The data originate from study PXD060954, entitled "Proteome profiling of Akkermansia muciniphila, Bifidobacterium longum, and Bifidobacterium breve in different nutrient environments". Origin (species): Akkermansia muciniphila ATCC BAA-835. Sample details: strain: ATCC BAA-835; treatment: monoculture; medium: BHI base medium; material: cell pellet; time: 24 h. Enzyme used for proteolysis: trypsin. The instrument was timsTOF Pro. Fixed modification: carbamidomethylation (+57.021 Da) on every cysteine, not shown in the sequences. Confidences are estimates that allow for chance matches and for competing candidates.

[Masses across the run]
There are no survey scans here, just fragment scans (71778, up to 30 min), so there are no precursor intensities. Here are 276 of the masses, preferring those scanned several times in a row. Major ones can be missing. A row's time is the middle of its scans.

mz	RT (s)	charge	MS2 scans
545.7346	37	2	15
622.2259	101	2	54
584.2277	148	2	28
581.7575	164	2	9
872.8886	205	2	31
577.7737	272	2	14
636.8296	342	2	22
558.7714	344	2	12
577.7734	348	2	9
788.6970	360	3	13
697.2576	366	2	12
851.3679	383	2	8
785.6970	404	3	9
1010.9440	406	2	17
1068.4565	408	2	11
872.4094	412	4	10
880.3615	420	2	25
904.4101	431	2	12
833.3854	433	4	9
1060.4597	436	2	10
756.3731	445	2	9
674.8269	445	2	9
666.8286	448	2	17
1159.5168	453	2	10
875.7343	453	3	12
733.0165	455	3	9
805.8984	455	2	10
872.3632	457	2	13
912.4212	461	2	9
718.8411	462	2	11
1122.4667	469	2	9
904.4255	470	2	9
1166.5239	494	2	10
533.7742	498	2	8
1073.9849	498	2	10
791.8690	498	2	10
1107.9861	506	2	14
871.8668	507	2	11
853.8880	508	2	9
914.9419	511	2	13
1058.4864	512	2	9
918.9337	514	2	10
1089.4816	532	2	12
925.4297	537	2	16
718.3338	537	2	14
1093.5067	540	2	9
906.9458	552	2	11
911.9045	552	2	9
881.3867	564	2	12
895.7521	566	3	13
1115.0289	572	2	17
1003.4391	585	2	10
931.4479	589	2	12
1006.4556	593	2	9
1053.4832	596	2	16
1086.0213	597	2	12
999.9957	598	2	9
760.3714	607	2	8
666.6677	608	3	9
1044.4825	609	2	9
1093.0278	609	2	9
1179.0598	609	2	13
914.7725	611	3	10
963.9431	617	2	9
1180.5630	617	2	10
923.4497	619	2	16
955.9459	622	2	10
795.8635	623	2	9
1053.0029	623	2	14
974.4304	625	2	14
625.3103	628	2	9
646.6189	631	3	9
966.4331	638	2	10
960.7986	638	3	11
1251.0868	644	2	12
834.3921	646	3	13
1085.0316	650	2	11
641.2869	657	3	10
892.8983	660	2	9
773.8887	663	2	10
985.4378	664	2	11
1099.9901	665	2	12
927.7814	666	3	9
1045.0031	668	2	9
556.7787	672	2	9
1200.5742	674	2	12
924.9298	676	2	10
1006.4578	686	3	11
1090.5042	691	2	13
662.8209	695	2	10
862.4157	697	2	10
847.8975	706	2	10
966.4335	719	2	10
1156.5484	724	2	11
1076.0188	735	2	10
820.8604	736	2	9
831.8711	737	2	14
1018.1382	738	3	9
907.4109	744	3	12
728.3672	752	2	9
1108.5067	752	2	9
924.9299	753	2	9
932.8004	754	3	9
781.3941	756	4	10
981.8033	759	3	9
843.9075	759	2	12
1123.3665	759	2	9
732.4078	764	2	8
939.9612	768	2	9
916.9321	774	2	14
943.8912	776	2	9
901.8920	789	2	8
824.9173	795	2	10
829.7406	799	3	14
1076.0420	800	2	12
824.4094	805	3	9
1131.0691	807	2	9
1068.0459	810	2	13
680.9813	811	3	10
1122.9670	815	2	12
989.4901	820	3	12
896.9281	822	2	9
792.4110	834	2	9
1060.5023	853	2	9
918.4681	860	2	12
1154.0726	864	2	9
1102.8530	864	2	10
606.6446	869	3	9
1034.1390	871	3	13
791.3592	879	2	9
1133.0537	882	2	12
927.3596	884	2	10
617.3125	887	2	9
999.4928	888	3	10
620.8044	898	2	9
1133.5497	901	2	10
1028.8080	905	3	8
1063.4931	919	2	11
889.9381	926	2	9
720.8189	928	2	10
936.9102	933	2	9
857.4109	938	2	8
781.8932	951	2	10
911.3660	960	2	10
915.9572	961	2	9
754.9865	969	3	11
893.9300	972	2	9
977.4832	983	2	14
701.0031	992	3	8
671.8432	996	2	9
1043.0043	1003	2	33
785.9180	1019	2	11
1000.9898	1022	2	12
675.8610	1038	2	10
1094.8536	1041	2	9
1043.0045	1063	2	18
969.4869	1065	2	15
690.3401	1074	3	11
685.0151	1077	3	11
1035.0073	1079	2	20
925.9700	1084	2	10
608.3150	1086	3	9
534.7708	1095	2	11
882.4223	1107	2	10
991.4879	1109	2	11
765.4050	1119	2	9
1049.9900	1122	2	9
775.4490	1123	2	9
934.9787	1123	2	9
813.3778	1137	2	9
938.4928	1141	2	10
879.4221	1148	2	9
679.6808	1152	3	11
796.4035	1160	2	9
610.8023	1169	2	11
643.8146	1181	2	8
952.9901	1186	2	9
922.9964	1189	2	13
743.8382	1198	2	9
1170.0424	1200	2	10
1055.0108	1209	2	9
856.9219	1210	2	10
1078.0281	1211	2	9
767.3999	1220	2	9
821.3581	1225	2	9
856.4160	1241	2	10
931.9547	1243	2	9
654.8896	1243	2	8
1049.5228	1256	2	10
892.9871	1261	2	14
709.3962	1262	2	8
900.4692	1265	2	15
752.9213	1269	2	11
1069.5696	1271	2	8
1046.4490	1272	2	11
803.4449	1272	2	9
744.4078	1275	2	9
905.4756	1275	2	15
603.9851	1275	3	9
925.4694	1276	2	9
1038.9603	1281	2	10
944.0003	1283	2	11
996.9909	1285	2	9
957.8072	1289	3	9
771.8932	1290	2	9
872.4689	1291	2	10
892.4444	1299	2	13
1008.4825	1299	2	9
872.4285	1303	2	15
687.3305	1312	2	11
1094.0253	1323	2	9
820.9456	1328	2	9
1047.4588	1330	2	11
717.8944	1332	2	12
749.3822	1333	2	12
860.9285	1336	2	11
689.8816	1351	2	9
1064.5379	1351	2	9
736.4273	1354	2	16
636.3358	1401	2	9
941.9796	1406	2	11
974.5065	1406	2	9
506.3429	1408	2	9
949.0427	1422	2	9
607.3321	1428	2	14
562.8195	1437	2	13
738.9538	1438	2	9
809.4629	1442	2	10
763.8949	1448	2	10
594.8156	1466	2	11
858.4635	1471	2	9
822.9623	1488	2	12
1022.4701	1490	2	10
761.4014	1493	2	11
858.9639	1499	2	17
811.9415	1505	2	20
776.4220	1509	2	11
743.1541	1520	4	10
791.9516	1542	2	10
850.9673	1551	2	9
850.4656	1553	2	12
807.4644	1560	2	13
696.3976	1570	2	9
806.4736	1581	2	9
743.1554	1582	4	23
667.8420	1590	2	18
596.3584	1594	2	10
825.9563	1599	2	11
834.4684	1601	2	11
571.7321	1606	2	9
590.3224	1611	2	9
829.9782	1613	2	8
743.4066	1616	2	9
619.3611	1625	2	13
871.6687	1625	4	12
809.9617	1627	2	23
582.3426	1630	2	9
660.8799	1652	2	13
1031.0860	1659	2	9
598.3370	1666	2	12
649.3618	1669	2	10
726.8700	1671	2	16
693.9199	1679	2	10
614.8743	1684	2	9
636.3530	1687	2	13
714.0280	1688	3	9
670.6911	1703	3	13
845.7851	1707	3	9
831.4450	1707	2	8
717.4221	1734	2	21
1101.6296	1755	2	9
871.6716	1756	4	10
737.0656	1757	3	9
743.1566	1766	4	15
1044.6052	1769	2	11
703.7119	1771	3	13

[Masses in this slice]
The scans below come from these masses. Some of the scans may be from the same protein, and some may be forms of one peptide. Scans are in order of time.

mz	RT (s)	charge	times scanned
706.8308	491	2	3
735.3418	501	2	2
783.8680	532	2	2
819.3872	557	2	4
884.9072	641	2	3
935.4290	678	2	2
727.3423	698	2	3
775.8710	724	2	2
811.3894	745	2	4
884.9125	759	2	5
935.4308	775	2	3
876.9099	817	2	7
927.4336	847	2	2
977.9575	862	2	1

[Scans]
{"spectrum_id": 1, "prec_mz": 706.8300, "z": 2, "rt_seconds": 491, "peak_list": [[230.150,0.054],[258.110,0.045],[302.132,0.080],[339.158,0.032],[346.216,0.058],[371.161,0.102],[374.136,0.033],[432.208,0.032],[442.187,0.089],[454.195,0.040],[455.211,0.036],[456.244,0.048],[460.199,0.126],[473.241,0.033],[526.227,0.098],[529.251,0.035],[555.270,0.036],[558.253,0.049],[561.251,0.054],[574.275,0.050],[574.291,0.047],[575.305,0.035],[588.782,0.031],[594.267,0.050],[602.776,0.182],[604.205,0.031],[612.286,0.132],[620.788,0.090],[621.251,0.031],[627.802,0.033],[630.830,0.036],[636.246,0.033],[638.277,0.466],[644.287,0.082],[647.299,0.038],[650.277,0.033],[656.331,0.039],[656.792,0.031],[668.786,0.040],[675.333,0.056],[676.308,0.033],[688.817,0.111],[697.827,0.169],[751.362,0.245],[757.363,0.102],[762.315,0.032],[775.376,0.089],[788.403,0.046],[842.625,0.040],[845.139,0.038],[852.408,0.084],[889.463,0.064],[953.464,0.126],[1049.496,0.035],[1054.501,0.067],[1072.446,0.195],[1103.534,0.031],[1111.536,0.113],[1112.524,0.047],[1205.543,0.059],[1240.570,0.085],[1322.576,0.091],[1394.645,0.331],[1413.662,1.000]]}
What each peak is: 638.28 = y5, 751.36 = y6, 852.41 = y7, 953.46 = y8, 1054.50 = y9, 1111.54 = y10, 1240.57 = y11, 620.79 = y11++, 302.13 = b3, 460.20 = b5, 561.25 = b6, 775.38 = b8, 230.15 = y2-CH4SO, 621.25 = y5-NH3, 889.46 = y8-CH4SO, 612.29 = y11-NH3++, 647.30 = y12-H2O++, 442.19 = b5-H2O, 644.29 = b7-H2O, 757.36 = b8-H2O, 432.21 = a5, 697.83 = precursor-H2O++
Top candidate: TAEGTTTITQDM(ox)K (firm, 99%)
Protein: Outer membrane autotransporter barrel domain protein (Amuc_0687, B2UPY9)

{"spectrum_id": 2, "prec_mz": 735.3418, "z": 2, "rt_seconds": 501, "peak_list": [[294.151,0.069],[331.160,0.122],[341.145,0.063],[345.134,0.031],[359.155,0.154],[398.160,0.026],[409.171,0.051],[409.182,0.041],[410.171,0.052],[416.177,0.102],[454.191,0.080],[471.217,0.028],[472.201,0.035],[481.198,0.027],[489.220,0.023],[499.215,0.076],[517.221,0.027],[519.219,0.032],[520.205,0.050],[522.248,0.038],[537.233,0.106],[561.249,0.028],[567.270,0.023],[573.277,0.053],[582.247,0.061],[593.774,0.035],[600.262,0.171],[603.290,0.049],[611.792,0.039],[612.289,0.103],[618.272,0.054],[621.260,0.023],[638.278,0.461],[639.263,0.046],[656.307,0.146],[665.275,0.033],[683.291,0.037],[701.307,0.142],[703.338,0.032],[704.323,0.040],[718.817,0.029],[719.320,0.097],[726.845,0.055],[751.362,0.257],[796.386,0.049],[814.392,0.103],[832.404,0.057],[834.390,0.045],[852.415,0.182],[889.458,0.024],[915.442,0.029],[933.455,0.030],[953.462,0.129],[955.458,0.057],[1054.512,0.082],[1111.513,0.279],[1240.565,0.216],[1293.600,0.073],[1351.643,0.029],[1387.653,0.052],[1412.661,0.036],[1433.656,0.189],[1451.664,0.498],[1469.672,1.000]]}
Compared with scan 1, the neutral mass is about 57.02 Da heavier. Shared peaks include that scan's y5, y6, y7, y8, y9, y10 and y11. Shifted by that mass: scan 1's b3 to 359.16 (b4 here), b5 to 517.22 (b6 here), b6 to 618.27 (b7 here), b8 to 832.40 (b9 here).
What each peak is: 294.15 = y2, 409.17 = y3, 537.23 = y4, 638.28 = y5, 751.36 = y6, 852.42 = y7, 953.46 = y8, 1054.51 = y9, 1111.51 = y10, 1240.57 = y11, 656.31 = y12++, 1412.66 = y13, 359.16 = b4, 416.18 = b5, 517.22 = b6, 618.27 = b7, 719.32 = b8, 832.40 = b9, 933.46 = b10, 519.22 = y4-H2O, 520.21 = y4-NH3, 621.26 = y5-NH3, 834.39 = y7-H2O, 889.46 = y8-CH4SO, 611.79 = y11-H2O++, 612.29 = y11-NH3++, 1293.60 = y12-H2O, 341.15 = b4-H2O, 398.16 = b5-H2O, 499.22 = b6-H2O, 600.26 = b7-H2O, 701.31 = b8-H2O, 814.39 = b9-H2O, 915.44 = b10-H2O, 331.16 = a4, 703.34 = precursor-CH4SO++, 1469.67 = precursor
Top candidate: GTAEGTTTITQDM(ox)K (firm, 99%)
Protein: Outer membrane autotransporter barrel domain protein (Amuc_0687, B2UPY9)

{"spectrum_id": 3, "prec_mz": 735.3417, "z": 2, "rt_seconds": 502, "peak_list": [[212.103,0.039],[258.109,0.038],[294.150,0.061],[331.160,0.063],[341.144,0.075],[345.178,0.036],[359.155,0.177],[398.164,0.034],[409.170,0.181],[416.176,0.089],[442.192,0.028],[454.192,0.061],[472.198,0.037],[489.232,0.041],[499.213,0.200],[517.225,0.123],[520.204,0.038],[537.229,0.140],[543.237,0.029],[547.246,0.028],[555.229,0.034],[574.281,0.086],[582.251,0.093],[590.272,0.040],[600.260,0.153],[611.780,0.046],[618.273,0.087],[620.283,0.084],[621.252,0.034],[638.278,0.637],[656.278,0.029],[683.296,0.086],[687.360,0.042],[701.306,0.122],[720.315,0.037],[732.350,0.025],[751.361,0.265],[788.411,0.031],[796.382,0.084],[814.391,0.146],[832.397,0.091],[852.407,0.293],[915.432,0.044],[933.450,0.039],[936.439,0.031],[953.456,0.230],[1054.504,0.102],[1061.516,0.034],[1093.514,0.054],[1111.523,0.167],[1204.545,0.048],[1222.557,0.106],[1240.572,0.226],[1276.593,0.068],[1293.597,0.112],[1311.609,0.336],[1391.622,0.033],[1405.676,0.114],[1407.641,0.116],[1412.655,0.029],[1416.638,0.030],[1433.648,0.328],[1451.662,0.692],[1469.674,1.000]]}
Same precursor as scan 2 and at about the same time. The peaks in common include scan 2's y5, y6, y7, y8, y9, y10, y11 and y13.
What each peak is: 294.15 = y2, 409.17 = y3, 537.23 = y4, 638.28 = y5, 751.36 = y6, 852.41 = y7, 953.46 = y8, 1054.50 = y9, 1111.52 = y10, 1240.57 = y11, 1311.61 = y12, 1412.66 = y13, 359.16 = b4, 416.18 = b5, 517.23 = b6, 618.27 = b7, 832.40 = b9, 933.45 = b10, 1061.52 = b11, 345.18 = y3-CH4SO, 520.20 = y4-NH3, 574.28 = y5-CH4SO, 621.25 = y5-NH3, 687.36 = y6-CH4SO, 788.41 = y7-CH4SO, 936.44 = y8-NH3, 1093.51 = y10-H2O, 1222.56 = y11-H2O, 611.78 = y11-H2O++, 1293.60 = y12-H2O, 212.10 = b3-H2O, 341.14 = b4-H2O, 398.16 = b5-H2O, 499.21 = b6-H2O, 600.26 = b7-H2O, 701.31 = b8-H2O, 814.39 = b9-H2O, 915.43 = b10-H2O, 331.16 = a4, 489.23 = a6, 590.27 = a7, 1469.67 = precursor, 258.11 = int AEG
Top candidate: GTAEGTTTITQDM(ox)K (firm, 99%)
Protein: Outer membrane autotransporter barrel domain protein (Amuc_0687, B2UPY9)

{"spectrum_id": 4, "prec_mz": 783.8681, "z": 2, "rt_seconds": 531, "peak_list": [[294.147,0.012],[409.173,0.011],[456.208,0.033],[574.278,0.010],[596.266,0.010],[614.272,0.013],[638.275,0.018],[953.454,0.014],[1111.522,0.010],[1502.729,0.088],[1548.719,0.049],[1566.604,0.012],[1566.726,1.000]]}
Compared with scan 2, the neutral mass is about 97.05 Da heavier. The peaks in common include that scan's y2, y3, y5, y8 and y10. Moved by the same mass: that scan's b4 to 456.21 (b5 here), b6 to 614.27 (b7 here).
What each peak is: 294.15 = y2, 409.17 = y3, 638.28 = y5, 953.45 = y8, 1111.52 = y10, 456.21 = b5, 614.27 = b7, 574.28 = y5-CH4SO, 596.27 = b7-H2O, 1566.73 = precursor
Top candidate: PGTAEGTTTITQDM(ox)K (good, 90%)
Protein: Outer membrane autotransporter barrel domain protein (Amuc_0687, B2UPY9)

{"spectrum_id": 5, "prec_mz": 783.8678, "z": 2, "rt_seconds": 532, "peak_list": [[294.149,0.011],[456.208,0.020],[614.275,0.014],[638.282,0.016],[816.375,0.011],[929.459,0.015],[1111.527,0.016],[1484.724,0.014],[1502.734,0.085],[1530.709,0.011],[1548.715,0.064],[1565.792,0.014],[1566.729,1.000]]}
Same precursor as scan 4 and at about the same time. Shared peaks include that scan's b5, b7, y2, y5 and y10.
What each peak is: 294.15 = y2, 638.28 = y5, 1111.53 = y10, 456.21 = b5, 614.28 = b7, 816.38 = b9, 929.46 = b10, 1566.73 = precursor
Top candidate: PGTAEGTTTITQDM(ox)K (good, 90%)
Protein: Outer membrane autotransporter barrel domain protein (Amuc_0687, B2UPY9)

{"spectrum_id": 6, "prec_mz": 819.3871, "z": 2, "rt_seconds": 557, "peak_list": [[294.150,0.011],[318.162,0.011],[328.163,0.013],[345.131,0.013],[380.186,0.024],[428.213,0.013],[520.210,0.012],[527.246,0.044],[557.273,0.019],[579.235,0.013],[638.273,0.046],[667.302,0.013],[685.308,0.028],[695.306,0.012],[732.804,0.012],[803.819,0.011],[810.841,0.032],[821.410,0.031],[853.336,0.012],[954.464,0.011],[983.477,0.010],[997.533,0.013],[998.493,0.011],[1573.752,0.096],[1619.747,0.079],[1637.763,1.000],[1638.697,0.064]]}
Compared with scan 4, the neutral mass is about 71.04 Da heavier. Shared peaks include that scan's y2 and y5. Moved by the same mass: scan 4's b5 to 527.25 (b6 here), b7 to 685.31 (b8 here).
What each peak is: 294.15 = y2, 638.27 = y5, 527.25 = b6, 685.31 = b8, 520.21 = y4-NH3, 380.19 = b5-H2O, 667.30 = b8-H2O, 1637.76 = precursor
Top candidate: APGTAEGTTTITQDM(ox)K (good, 85%)
Protein: Outer membrane autotransporter barrel domain protein (Amuc_0687, B2UPY9)

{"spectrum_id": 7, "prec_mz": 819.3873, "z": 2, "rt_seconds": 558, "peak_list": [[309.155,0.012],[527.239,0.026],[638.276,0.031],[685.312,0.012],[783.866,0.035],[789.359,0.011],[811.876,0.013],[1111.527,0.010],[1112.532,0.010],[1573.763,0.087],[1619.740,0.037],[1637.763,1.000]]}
Same precursor as scan 6 and at about the same time. The peaks in common include scan 6's b6, b8 and y5.
What each peak is: 638.28 = y5, 1111.53 = y10, 783.87 = y15++, 527.24 = b6, 685.31 = b8, 309.16 = b4-H2O, 1637.76 = precursor, 1112.53 = y10 iso1
Top candidate: APGTAEGTTTITQDM(ox)K (good, 90%)
Protein: Outer membrane autotransporter barrel domain protein (Amuc_0687, B2UPY9)

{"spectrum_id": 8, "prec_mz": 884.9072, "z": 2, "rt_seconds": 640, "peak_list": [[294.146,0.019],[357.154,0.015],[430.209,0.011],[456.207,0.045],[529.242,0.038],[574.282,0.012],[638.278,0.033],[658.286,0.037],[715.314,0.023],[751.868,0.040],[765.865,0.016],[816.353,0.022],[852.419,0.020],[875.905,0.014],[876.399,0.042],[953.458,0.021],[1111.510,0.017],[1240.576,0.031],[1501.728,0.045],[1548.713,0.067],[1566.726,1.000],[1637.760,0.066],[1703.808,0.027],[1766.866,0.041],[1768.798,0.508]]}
Relative to scan 7, this peptide measures about 131.04 Da heavier. Shared peaks include scan 7's y5 and y10. Moved by the same mass: scan 7's b6 to 658.29 (b7 here), b8 to 816.35 (b9 here).
What each peak is: 294.15 = y2, 638.28 = y5, 852.42 = y7, 953.46 = y8, 1111.51 = y10, 1240.58 = y11, 1566.73 = y15, 1637.76 = y16, 357.15 = b4, 529.24 = b6, 658.29 = b7, 715.31 = b8, 816.35 = b9, 574.28 = y5-CH4SO, 1548.71 = y15-H2O, 875.91 = precursor-H2O++, 876.40 = precursor-NH3++, 1768.80 = precursor, 456.21 = int PGTAE
Top candidate: MAPGTAEGTTTITQDM(ox)K (firm, 99%)
Protein: Outer membrane autotransporter barrel domain protein (Amuc_0687, B2UPY9)

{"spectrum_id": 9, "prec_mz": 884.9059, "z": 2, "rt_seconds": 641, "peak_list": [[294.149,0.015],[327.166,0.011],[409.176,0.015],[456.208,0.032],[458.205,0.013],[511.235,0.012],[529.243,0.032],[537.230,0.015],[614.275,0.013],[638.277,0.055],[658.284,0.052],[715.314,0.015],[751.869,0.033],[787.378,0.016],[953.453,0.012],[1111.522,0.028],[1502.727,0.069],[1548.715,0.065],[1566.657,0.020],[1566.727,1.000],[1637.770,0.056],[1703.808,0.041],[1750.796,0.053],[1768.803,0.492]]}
The same precursor as scan 8 and at about the same time. Recurring here: that scan's b7, b8, y2, y5, y8, y10, y15 and y16.
What each peak is: 294.15 = y2, 409.18 = y3, 537.23 = y4, 638.28 = y5, 953.45 = y8, 1111.52 = y10, 1566.73 = y15, 1637.77 = y16, 458.21 = b5, 529.24 = b6, 658.28 = b7, 715.31 = b8, 1502.73 = y15-CH4SO, 1548.72 = y15-H2O, 511.24 = b6-H2O, 1768.80 = precursor, 327.17 = int APGT, 456.21 = int PGTAE
Top candidate: MAPGTAEGTTTITQDM(ox)K (firm, 99%)
Protein: Outer membrane autotransporter barrel domain protein (Amuc_0687, B2UPY9)

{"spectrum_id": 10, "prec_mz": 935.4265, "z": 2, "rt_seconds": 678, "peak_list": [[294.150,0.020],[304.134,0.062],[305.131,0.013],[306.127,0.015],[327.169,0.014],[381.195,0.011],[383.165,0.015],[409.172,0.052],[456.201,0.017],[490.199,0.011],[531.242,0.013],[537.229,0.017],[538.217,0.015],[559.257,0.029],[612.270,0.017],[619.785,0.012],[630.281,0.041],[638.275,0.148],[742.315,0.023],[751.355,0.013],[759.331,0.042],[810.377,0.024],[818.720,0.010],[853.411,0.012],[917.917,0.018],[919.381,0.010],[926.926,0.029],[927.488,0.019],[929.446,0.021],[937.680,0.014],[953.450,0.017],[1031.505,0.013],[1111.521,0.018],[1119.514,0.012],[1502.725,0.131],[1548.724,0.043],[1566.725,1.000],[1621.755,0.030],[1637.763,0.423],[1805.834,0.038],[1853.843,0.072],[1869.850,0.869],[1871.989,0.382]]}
Relative to scan 8, this peptide measures about 101.04 Da heavier. Recurring here: that scan's y2, y5, y8, y10, y15 and y16. Shifted by that mass: that scan's b6 to 630.28 (b7 here), b7 to 759.33 (b8 here).
What each peak is: 294.15 = y2, 409.17 = y3, 537.23 = y4, 638.28 = y5, 751.36 = y6, 953.45 = y8, 1111.52 = y10, 1566.73 = y15, 1637.76 = y16, 304.13 = b3, 559.26 = b6, 630.28 = b7, 759.33 = b8, 1119.51 = b12, 1502.73 = y15-CH4SO, 1548.72 = y15-H2O, 810.38 = y16-H2O++, 612.27 = b7-H2O, 926.93 = precursor-NH3++, 1869.85 = precursor
Top candidate: TMAPGTAEGTTTITQDM(ox)K (firm, 99%)
Protein: Outer membrane autotransporter barrel domain protein (Amuc_0687, B2UPY9)

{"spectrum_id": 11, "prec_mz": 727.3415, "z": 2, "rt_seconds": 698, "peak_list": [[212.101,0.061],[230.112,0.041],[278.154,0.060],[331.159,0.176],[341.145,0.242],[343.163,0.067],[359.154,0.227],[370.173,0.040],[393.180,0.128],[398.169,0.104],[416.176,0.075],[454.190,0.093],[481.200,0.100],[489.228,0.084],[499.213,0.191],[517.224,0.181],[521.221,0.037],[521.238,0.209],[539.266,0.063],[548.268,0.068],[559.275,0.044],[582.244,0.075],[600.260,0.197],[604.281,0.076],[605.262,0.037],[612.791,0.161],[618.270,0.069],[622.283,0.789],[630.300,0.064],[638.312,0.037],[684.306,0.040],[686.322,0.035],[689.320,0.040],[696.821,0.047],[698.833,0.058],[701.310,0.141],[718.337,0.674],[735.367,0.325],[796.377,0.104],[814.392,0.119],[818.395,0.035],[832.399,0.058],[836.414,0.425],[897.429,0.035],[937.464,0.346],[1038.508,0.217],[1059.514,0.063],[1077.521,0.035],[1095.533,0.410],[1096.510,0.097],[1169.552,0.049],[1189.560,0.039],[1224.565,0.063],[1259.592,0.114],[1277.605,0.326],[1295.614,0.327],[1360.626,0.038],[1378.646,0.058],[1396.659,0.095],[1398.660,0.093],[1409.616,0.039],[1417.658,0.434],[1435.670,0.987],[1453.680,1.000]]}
Relative to scan 3, the neutral mass is about 16.00 Da lighter. Shared peaks include scan 3's b4, b5, b6, b7 and b9. Moved by the same mass: scan 3's y2 to 278.15, y3 to 393.18, y4 to 521.24, y5 to 622.28, y6 to 735.37.
What each peak is: 278.15 = y2, 393.18 = y3, 521.24 = y4, 622.28 = y5, 735.37 = y6, 836.41 = y7, 937.46 = y8, 1038.51 = y9, 1095.53 = y10, 548.27 = y10++, 1224.57 = y11, 612.79 = y11++, 1295.61 = y12, 1396.66 = y13, 698.83 = y13++, 230.11 = b3, 359.15 = b4, 416.18 = b5, 517.22 = b6, 618.27 = b7, 832.40 = b9, 604.28 = y5-H2O, 605.26 = y5-NH3, 818.40 = y7-H2O, 1077.52 = y10-H2O, 539.27 = y10-H2O++, 1277.61 = y12-H2O, 1378.65 = y13-H2O, 212.10 = b3-H2O, 341.15 = b4-H2O, 398.17 = b5-H2O, 499.21 = b6-H2O, 600.26 = b7-H2O, 701.31 = b8-H2O, 814.39 = b9-H2O, 331.16 = a4, 489.23 = a6, 718.34 = precursor-H2O++, 1453.68 = precursor
Top candidate: GTAEGTTTITQDMK (firm, 99%)
Protein: Outer membrane autotransporter barrel domain protein (Amuc_0687, B2UPY9)

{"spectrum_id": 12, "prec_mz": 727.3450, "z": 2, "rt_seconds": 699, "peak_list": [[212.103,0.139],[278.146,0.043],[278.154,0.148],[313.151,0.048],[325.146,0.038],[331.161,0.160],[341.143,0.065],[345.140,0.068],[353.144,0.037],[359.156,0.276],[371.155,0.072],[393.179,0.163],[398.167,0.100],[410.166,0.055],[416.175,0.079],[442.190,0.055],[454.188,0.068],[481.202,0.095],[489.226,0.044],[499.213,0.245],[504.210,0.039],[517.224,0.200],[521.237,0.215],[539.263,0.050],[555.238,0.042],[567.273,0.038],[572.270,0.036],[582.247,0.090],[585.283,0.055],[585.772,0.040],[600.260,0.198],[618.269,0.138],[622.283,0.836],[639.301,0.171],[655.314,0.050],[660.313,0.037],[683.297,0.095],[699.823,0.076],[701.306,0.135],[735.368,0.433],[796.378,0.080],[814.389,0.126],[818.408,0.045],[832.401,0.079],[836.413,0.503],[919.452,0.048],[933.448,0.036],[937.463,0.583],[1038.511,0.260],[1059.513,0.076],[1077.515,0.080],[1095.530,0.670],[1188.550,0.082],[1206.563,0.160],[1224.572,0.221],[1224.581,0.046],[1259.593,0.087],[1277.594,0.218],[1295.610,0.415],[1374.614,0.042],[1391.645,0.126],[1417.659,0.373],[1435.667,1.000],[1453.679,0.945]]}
Same precursor as scan 11 and at about the same time. The peaks in common include scan 11's y5, y6, y7, y8, y9, y10, y11 and y12.
What each peak is: 278.15 = y2, 393.18 = y3, 521.24 = y4, 622.28 = y5, 735.37 = y6, 836.41 = y7, 937.46 = y8, 1038.51 = y9, 1095.53 = y10, 1224.58 = y11, 1295.61 = y12, 359.16 = b4, 416.18 = b5, 517.22 = b6, 618.27 = b7, 832.40 = b9, 933.45 = b10, 504.21 = y4-NH3, 818.41 = y7-H2O, 919.45 = y8-H2O, 1077.52 = y10-H2O, 539.26 = y10-H2O++, 1206.56 = y11-H2O, 1277.59 = y12-H2O, 639.30 = y12-H2O++, 212.10 = b3-H2O, 341.14 = b4-H2O, 398.17 = b5-H2O, 499.21 = b6-H2O, 600.26 = b7-H2O, 701.31 = b8-H2O, 814.39 = b9-H2O, 331.16 = a4, 489.23 = a6, 1453.68 = precursor, 345.14 = int TQD
Top candidate: GTAEGTTTITQDMK (firm, 99%)
Protein: Outer membrane autotransporter barrel domain protein (Amuc_0687, B2UPY9)

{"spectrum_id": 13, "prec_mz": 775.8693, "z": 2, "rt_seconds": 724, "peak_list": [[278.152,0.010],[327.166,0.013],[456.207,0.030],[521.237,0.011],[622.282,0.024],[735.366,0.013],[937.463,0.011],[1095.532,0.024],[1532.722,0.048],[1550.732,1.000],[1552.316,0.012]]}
Relative to scan 5, this peptide measures about 16.00 Da lighter. The peaks in common include that scan's b5. Moved by the same mass: that scan's y2 to 278.15, y5 to 622.28, y10 to 1095.53.
What each peak is: 278.15 = y2, 521.24 = y4, 622.28 = y5, 735.37 = y6, 937.46 = y8, 1095.53 = y10, 327.17 = b4, 456.21 = b5, 1550.73 = precursor
Top candidate: PGTAEGTTTITQDMK (good, 90%)
Protein: Outer membrane autotransporter barrel domain protein (Amuc_0687, B2UPY9)

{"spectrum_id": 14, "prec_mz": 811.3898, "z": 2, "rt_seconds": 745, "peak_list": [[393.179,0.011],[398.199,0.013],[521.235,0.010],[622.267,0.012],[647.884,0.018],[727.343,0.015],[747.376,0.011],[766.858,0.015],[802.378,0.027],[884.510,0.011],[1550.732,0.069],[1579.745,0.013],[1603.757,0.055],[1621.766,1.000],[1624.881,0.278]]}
Compared with scan 11, the neutral mass is about 168.10 Da heavier. The peaks in common include that scan's y3 and y4. Moved by the same mass: scan 11's b3 to 398.20 (b5 here).
What each peak is: 393.18 = y3, 521.24 = y4, 727.34 = y14++, 1550.73 = y15, 398.20 = b5, 766.86 = y15-H2O++, 802.38 = precursor-H2O++, 1621.77 = precursor
Top candidate: APGTAEGTTTITQDMK (good, 90%)
Protein: Outer membrane autotransporter barrel domain protein (Amuc_0687, B2UPY9)

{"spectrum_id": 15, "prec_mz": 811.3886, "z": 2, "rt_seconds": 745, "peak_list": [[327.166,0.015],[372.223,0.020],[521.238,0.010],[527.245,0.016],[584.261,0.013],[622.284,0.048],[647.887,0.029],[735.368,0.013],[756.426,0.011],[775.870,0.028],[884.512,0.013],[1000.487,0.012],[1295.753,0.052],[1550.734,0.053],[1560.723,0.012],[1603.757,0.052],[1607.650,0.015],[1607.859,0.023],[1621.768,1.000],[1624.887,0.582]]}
Compared with scan 7, the neutral mass is about 16.00 Da lighter. Shared peaks include that scan's b6. Moved by the same mass, divided by the ion's charge: scan 7's y5 to 622.28, y15++ to 775.87.
What each peak is: 521.24 = y4, 622.28 = y5, 735.37 = y6, 1550.73 = y15, 775.87 = y15++, 327.17 = b4, 527.25 = b6, 584.26 = b7, 1000.49 = b11, 1621.77 = precursor
Top candidate: APGTAEGTTTITQDMK (good, 90%)
Protein: Outer membrane autotransporter barrel domain protein (Amuc_0687, B2UPY9)

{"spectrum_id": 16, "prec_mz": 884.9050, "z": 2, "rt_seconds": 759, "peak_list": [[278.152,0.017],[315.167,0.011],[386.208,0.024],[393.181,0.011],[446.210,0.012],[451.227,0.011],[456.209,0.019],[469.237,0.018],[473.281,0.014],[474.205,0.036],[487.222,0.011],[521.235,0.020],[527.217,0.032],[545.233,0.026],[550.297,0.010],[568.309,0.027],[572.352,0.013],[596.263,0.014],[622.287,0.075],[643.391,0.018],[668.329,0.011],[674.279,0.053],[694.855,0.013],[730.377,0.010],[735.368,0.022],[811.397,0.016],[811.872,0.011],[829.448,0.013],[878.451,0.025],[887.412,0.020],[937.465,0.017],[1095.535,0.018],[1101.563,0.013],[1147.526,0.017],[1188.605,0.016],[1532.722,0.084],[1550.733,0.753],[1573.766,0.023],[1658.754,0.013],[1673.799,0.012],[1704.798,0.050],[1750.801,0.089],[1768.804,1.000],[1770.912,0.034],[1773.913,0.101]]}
Compared with scan 14, this peptide measures about 147.03 Da heavier. The peaks in common include scan 14's y3, y4 and y15. Moved by the same mass: scan 14's b5 to 545.23 (b6 here).
What each peak is: 278.15 = y2, 393.18 = y3, 521.24 = y4, 622.29 = y5, 735.37 = y6, 937.47 = y8, 469.24 = y8++, 1095.54 = y10, 1550.73 = y15, 811.40 = y16++, 474.21 = b5, 545.23 = b6, 674.28 = b7, 1147.53 = b12, 1532.72 = y15-H2O, 1768.80 = precursor, 456.21 = int PGTAE
Top candidate: M(ox)APGTAEGTTTITQDMK (firm, 99%)
Protein: Outer membrane autotransporter barrel domain protein (Amuc_0687, B2UPY9)

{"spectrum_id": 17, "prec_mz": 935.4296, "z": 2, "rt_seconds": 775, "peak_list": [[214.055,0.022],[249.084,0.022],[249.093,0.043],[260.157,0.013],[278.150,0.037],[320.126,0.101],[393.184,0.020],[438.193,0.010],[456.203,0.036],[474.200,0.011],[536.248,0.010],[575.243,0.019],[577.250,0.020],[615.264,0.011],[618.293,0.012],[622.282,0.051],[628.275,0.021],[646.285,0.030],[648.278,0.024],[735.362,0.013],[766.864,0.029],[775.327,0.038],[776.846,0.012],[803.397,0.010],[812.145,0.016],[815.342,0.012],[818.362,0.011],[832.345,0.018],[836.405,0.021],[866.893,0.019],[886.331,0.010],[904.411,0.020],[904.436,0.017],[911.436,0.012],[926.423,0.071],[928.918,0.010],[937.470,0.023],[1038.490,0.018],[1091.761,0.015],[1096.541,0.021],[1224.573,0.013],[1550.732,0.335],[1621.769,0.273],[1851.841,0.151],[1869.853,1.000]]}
Compared with scan 16, this peptide measures about 101.05 Da heavier. The peaks in common include that scan's y2, y3, y5, y6, y8 and y15. Moved by the same mass: that scan's b5 to 575.24 (b6 here), b6 to 646.29 (b7 here), b7 to 775.33 (b8 here).
What each peak is: 278.15 = y2, 393.18 = y3, 622.28 = y5, 735.36 = y6, 836.41 = y7, 937.47 = y8, 1224.57 = y11, 1550.73 = y15, 1621.77 = y16, 249.09 = b2, 320.13 = b3, 474.20 = b5, 575.24 = b6, 646.29 = b7, 775.33 = b8, 832.35 = b9, 766.86 = y15-H2O++, 628.28 = b7-H2O, 618.29 = a7, 926.42 = precursor-H2O++, 1869.85 = precursor
Top candidate: TM(ox)APGTAEGTTTITQDMK (firm, 99%)
Protein: Outer membrane autotransporter barrel domain protein (Amuc_0687, B2UPY9)

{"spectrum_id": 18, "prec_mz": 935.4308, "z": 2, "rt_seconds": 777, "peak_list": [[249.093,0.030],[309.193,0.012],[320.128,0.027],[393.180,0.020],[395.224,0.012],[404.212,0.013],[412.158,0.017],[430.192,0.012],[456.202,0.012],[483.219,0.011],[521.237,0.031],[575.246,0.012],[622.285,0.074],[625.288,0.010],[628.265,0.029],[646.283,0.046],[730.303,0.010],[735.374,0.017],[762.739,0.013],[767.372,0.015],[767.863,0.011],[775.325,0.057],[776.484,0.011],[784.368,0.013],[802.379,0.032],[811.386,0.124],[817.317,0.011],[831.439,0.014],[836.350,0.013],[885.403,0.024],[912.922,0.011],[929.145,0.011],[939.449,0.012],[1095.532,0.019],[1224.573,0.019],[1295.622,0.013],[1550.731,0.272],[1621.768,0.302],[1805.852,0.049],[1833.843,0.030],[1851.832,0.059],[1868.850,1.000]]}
Same precursor as scan 17 and at about the same time. The peaks in common include that scan's b7, b8, y3, y5, y6, y11, y15 and y16.
What each peak is: 393.18 = y3, 521.24 = y4, 622.29 = y5, 735.37 = y6, 1095.53 = y10, 1224.57 = y11, 1295.62 = y12, 1550.73 = y15, 1621.77 = y16, 811.39 = y16++, 249.09 = b2, 320.13 = b3, 575.25 = b6, 646.28 = b7, 775.33 = b8, 802.38 = y16-H2O++
Top candidate: TM(ox)APGTAEGTTTITQDMK (firm, 99%)
Protein: Outer membrane autotransporter barrel domain protein (Amuc_0687, B2UPY9)

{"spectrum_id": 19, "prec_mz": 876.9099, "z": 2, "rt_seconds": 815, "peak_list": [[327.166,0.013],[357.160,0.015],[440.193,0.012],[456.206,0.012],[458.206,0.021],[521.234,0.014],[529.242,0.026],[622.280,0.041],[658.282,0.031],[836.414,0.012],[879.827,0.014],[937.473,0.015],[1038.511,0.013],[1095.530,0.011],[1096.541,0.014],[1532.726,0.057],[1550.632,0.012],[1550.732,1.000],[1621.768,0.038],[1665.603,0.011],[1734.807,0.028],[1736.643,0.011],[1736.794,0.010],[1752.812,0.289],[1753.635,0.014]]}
Relative to scan 16, this peptide measures about 15.99 Da lighter. Recurring here: scan 16's y4, y5, y8, y10 and y15. Moved by the same mass: scan 16's b5 to 458.21, b6 to 529.24, b7 to 658.28.
What each peak is: 521.23 = y4, 622.28 = y5, 836.41 = y7, 937.47 = y8, 1038.51 = y9, 1095.53 = y10, 1550.73 = y15, 1621.77 = y16, 357.16 = b4, 458.21 = b5, 529.24 = b6, 658.28 = b7, 1532.73 = y15-H2O, 440.19 = b5-H2O, 1752.81 = precursor, 327.17 = int APGT, 456.21 = int PGTAE, 1096.54 = y10 iso1
Top candidate: MAPGTAEGTTTITQDMK (firm, 99%)
Protein: Outer membrane autotransporter barrel domain protein (Amuc_0687, B2UPY9)

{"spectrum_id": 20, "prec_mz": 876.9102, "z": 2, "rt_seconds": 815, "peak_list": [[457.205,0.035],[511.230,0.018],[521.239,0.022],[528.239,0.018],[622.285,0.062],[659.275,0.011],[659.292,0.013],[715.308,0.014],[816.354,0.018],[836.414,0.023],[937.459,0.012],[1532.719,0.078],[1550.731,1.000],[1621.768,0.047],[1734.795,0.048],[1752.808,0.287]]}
The same precursor as scan 19 and at about the same time. Shared peaks include scan 19's y4, y5, y7, y8, y15 and y16.
What each peak is: 521.24 = y4, 622.29 = y5, 836.41 = y7, 937.46 = y8, 1550.73 = y15, 1621.77 = y16, 715.31 = b8, 816.35 = b9, 1532.72 = y15-H2O, 511.23 = b6-H2O, 1752.81 = precursor
Top candidate: MAPGTAEGTTTITQDMK (good, 90%)
Protein: Outer membrane autotransporter barrel domain protein (Amuc_0687, B2UPY9)

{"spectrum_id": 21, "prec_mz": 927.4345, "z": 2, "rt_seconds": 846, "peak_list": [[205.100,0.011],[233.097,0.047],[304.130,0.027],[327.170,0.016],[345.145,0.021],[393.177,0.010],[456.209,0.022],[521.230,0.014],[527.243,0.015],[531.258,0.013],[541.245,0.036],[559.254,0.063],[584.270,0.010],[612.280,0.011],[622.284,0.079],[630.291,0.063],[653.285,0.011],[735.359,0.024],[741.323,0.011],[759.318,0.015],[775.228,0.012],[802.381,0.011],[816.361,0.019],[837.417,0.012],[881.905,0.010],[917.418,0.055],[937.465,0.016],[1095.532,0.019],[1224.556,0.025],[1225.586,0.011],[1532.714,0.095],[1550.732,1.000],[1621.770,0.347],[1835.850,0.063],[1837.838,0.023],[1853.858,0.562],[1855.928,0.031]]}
Against scan 10, the neutral mass is about 15.98 Da lighter. Shared peaks include that scan's b3, b6 and b7. Moved by the same mass: that scan's y5 to 622.28, y6 to 735.36, y8 to 937.47, y10 to 1095.53, y15 to 1550.73.
What each peak is: 393.18 = y3, 521.23 = y4, 622.28 = y5, 735.36 = y6, 937.47 = y8, 1095.53 = y10, 1224.56 = y11, 1550.73 = y15, 1621.77 = y16, 233.10 = b2, 304.13 = b3, 559.25 = b6, 630.29 = b7, 816.36 = b9, 917.42 = b10, 1532.71 = y15-H2O, 802.38 = y16-H2O++, 541.25 = b6-H2O, 612.28 = b7-H2O, 741.32 = b8-H2O, 205.10 = a2, 531.26 = a6, 1853.86 = precursor, 456.21 = int PGTAE
Top candidate: TMAPGTAEGTTTITQDMK (firm, 99%)
Protein: Outer membrane autotransporter barrel domain protein (Amuc_0687, B2UPY9)

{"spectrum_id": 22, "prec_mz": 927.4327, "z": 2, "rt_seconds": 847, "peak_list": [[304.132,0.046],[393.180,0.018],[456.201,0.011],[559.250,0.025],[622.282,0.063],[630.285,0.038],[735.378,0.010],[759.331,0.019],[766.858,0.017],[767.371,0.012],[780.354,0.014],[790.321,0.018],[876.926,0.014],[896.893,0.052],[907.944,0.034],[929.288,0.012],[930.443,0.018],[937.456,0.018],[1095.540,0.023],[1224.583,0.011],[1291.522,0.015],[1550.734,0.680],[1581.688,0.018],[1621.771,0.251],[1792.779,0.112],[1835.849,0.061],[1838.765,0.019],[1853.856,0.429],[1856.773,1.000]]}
The same precursor as scan 21 and at about the same time. Shared peaks include scan 21's b7, y3, y5, y8, y10, y11, y15 and y16.
What each peak is: 393.18 = y3, 622.28 = y5, 735.38 = y6, 937.46 = y8, 1095.54 = y10, 1224.58 = y11, 1550.73 = y15, 1621.77 = y16, 876.93 = y17++, 304.13 = b3, 559.25 = b6, 630.29 = b7, 759.33 = b8, 766.86 = y15-H2O++, 767.37 = y15-NH3++, 1853.86 = precursor
Top candidate: TMAPGTAEGTTTITQDMK (firm, 99%)
Protein: Outer membrane autotransporter barrel domain protein (Amuc_0687, B2UPY9)

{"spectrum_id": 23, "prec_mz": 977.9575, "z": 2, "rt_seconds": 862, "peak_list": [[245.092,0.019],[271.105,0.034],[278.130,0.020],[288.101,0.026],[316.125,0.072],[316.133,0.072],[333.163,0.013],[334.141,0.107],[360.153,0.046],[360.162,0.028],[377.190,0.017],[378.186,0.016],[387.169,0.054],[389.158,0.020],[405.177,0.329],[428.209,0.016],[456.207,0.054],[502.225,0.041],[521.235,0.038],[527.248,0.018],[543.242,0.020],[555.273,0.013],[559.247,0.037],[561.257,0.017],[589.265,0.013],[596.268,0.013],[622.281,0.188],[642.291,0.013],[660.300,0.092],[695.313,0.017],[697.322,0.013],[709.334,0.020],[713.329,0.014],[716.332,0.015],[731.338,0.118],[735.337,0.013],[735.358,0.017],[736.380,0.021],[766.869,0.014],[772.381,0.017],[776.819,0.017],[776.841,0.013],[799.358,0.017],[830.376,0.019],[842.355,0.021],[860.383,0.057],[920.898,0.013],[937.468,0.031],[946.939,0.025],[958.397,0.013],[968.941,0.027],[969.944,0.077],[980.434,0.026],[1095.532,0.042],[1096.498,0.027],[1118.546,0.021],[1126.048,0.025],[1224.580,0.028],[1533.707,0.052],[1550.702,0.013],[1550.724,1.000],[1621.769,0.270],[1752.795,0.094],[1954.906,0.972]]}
Compared with scan 21, the neutral mass is about 101.05 Da heavier. The peaks in common include that scan's y4, y5, y6, y8, y10, y11, y15 and y16. Shifted by that mass: that scan's b2 to 334.14 (b3 here), b3 to 405.18 (b4 here), b6 to 660.30 (b7 here), b7 to 731.34 (b8 here).
What each peak is: 521.24 = y4, 622.28 = y5, 735.36 = y6, 937.47 = y8, 1095.53 = y10, 1224.58 = y11, 1550.72 = y15, 1621.77 = y16, 1752.80 = y17, 334.14 = b3, 405.18 = b4, 502.23 = b5, 559.25 = b6, 660.30 = b7, 731.34 = b8, 860.38 = b9, 1533.71 = y15-NH3, 766.87 = y15-H2O++, 316.13 = b3-H2O, 387.17 = b4-H2O, 642.29 = b7-H2O, 713.33 = b8-H2O, 842.36 = b9-H2O, 968.94 = precursor-H2O++, 1954.91 = precursor, 456.21 = int PGTAE
Top candidate: TTMAPGTAEGTTTITQDMK (firm, 99%)
Protein: Outer membrane autotransporter barrel domain protein (Amuc_0687, B2UPY9)

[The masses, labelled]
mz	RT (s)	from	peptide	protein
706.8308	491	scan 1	TAEGTTTITQDM(ox)K	Outer membrane autotransporter barrel domain protein (B2UPY9)
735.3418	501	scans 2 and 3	GTAEGTTTITQDM(ox)K	Outer membrane autotransporter barrel domain protein (B2UPY9)
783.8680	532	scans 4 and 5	PGTAEGTTTITQDM(ox)K	Outer membrane autotransporter barrel domain protein (B2UPY9)
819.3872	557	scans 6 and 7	APGTAEGTTTITQDM(ox)K	Outer membrane autotransporter barrel domain protein (B2UPY9)
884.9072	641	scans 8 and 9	MAPGTAEGTTTITQDM(ox)K	Outer membrane autotransporter barrel domain protein (B2UPY9)
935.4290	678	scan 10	TMAPGTAEGTTTITQDM(ox)K	Outer membrane autotransporter barrel domain protein (B2UPY9)
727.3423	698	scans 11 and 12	GTAEGTTTITQDMK	Outer membrane autotransporter barrel domain protein (B2UPY9)
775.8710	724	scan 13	PGTAEGTTTITQDMK	Outer membrane autotransporter barrel domain protein (B2UPY9)
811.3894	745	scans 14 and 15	APGTAEGTTTITQDMK	Outer membrane autotransporter barrel domain protein (B2UPY9)
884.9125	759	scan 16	M(ox)APGTAEGTTTITQDMK	Outer membrane autotransporter barrel domain protein (B2UPY9)
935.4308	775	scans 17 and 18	TM(ox)APGTAEGTTTITQDMK	Outer membrane autotransporter barrel domain protein (B2UPY9)
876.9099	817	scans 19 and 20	MAPGTAEGTTTITQDMK	Outer membrane autotransporter barrel domain protein (B2UPY9)
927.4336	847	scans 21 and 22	TMAPGTAEGTTTITQDMK	Outer membrane autotransporter barrel domain protein (B2UPY9)
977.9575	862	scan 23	TTMAPGTAEGTTTITQDMK	Outer membrane autotransporter barrel domain protein (B2UPY9)

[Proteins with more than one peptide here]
- Scans 1, 2, 3, 4, 5, 6, 7, 8, 9, 10, 11, 12, 13, 14, 15, 16, 17, 18, 19, 20, 21, 22 and 23: 7 peptides of Outer membrane autotransporter barrel domain protein (Amuc_0687, B2UPY9). These scans cover residues 639-657 of its 1044 residues.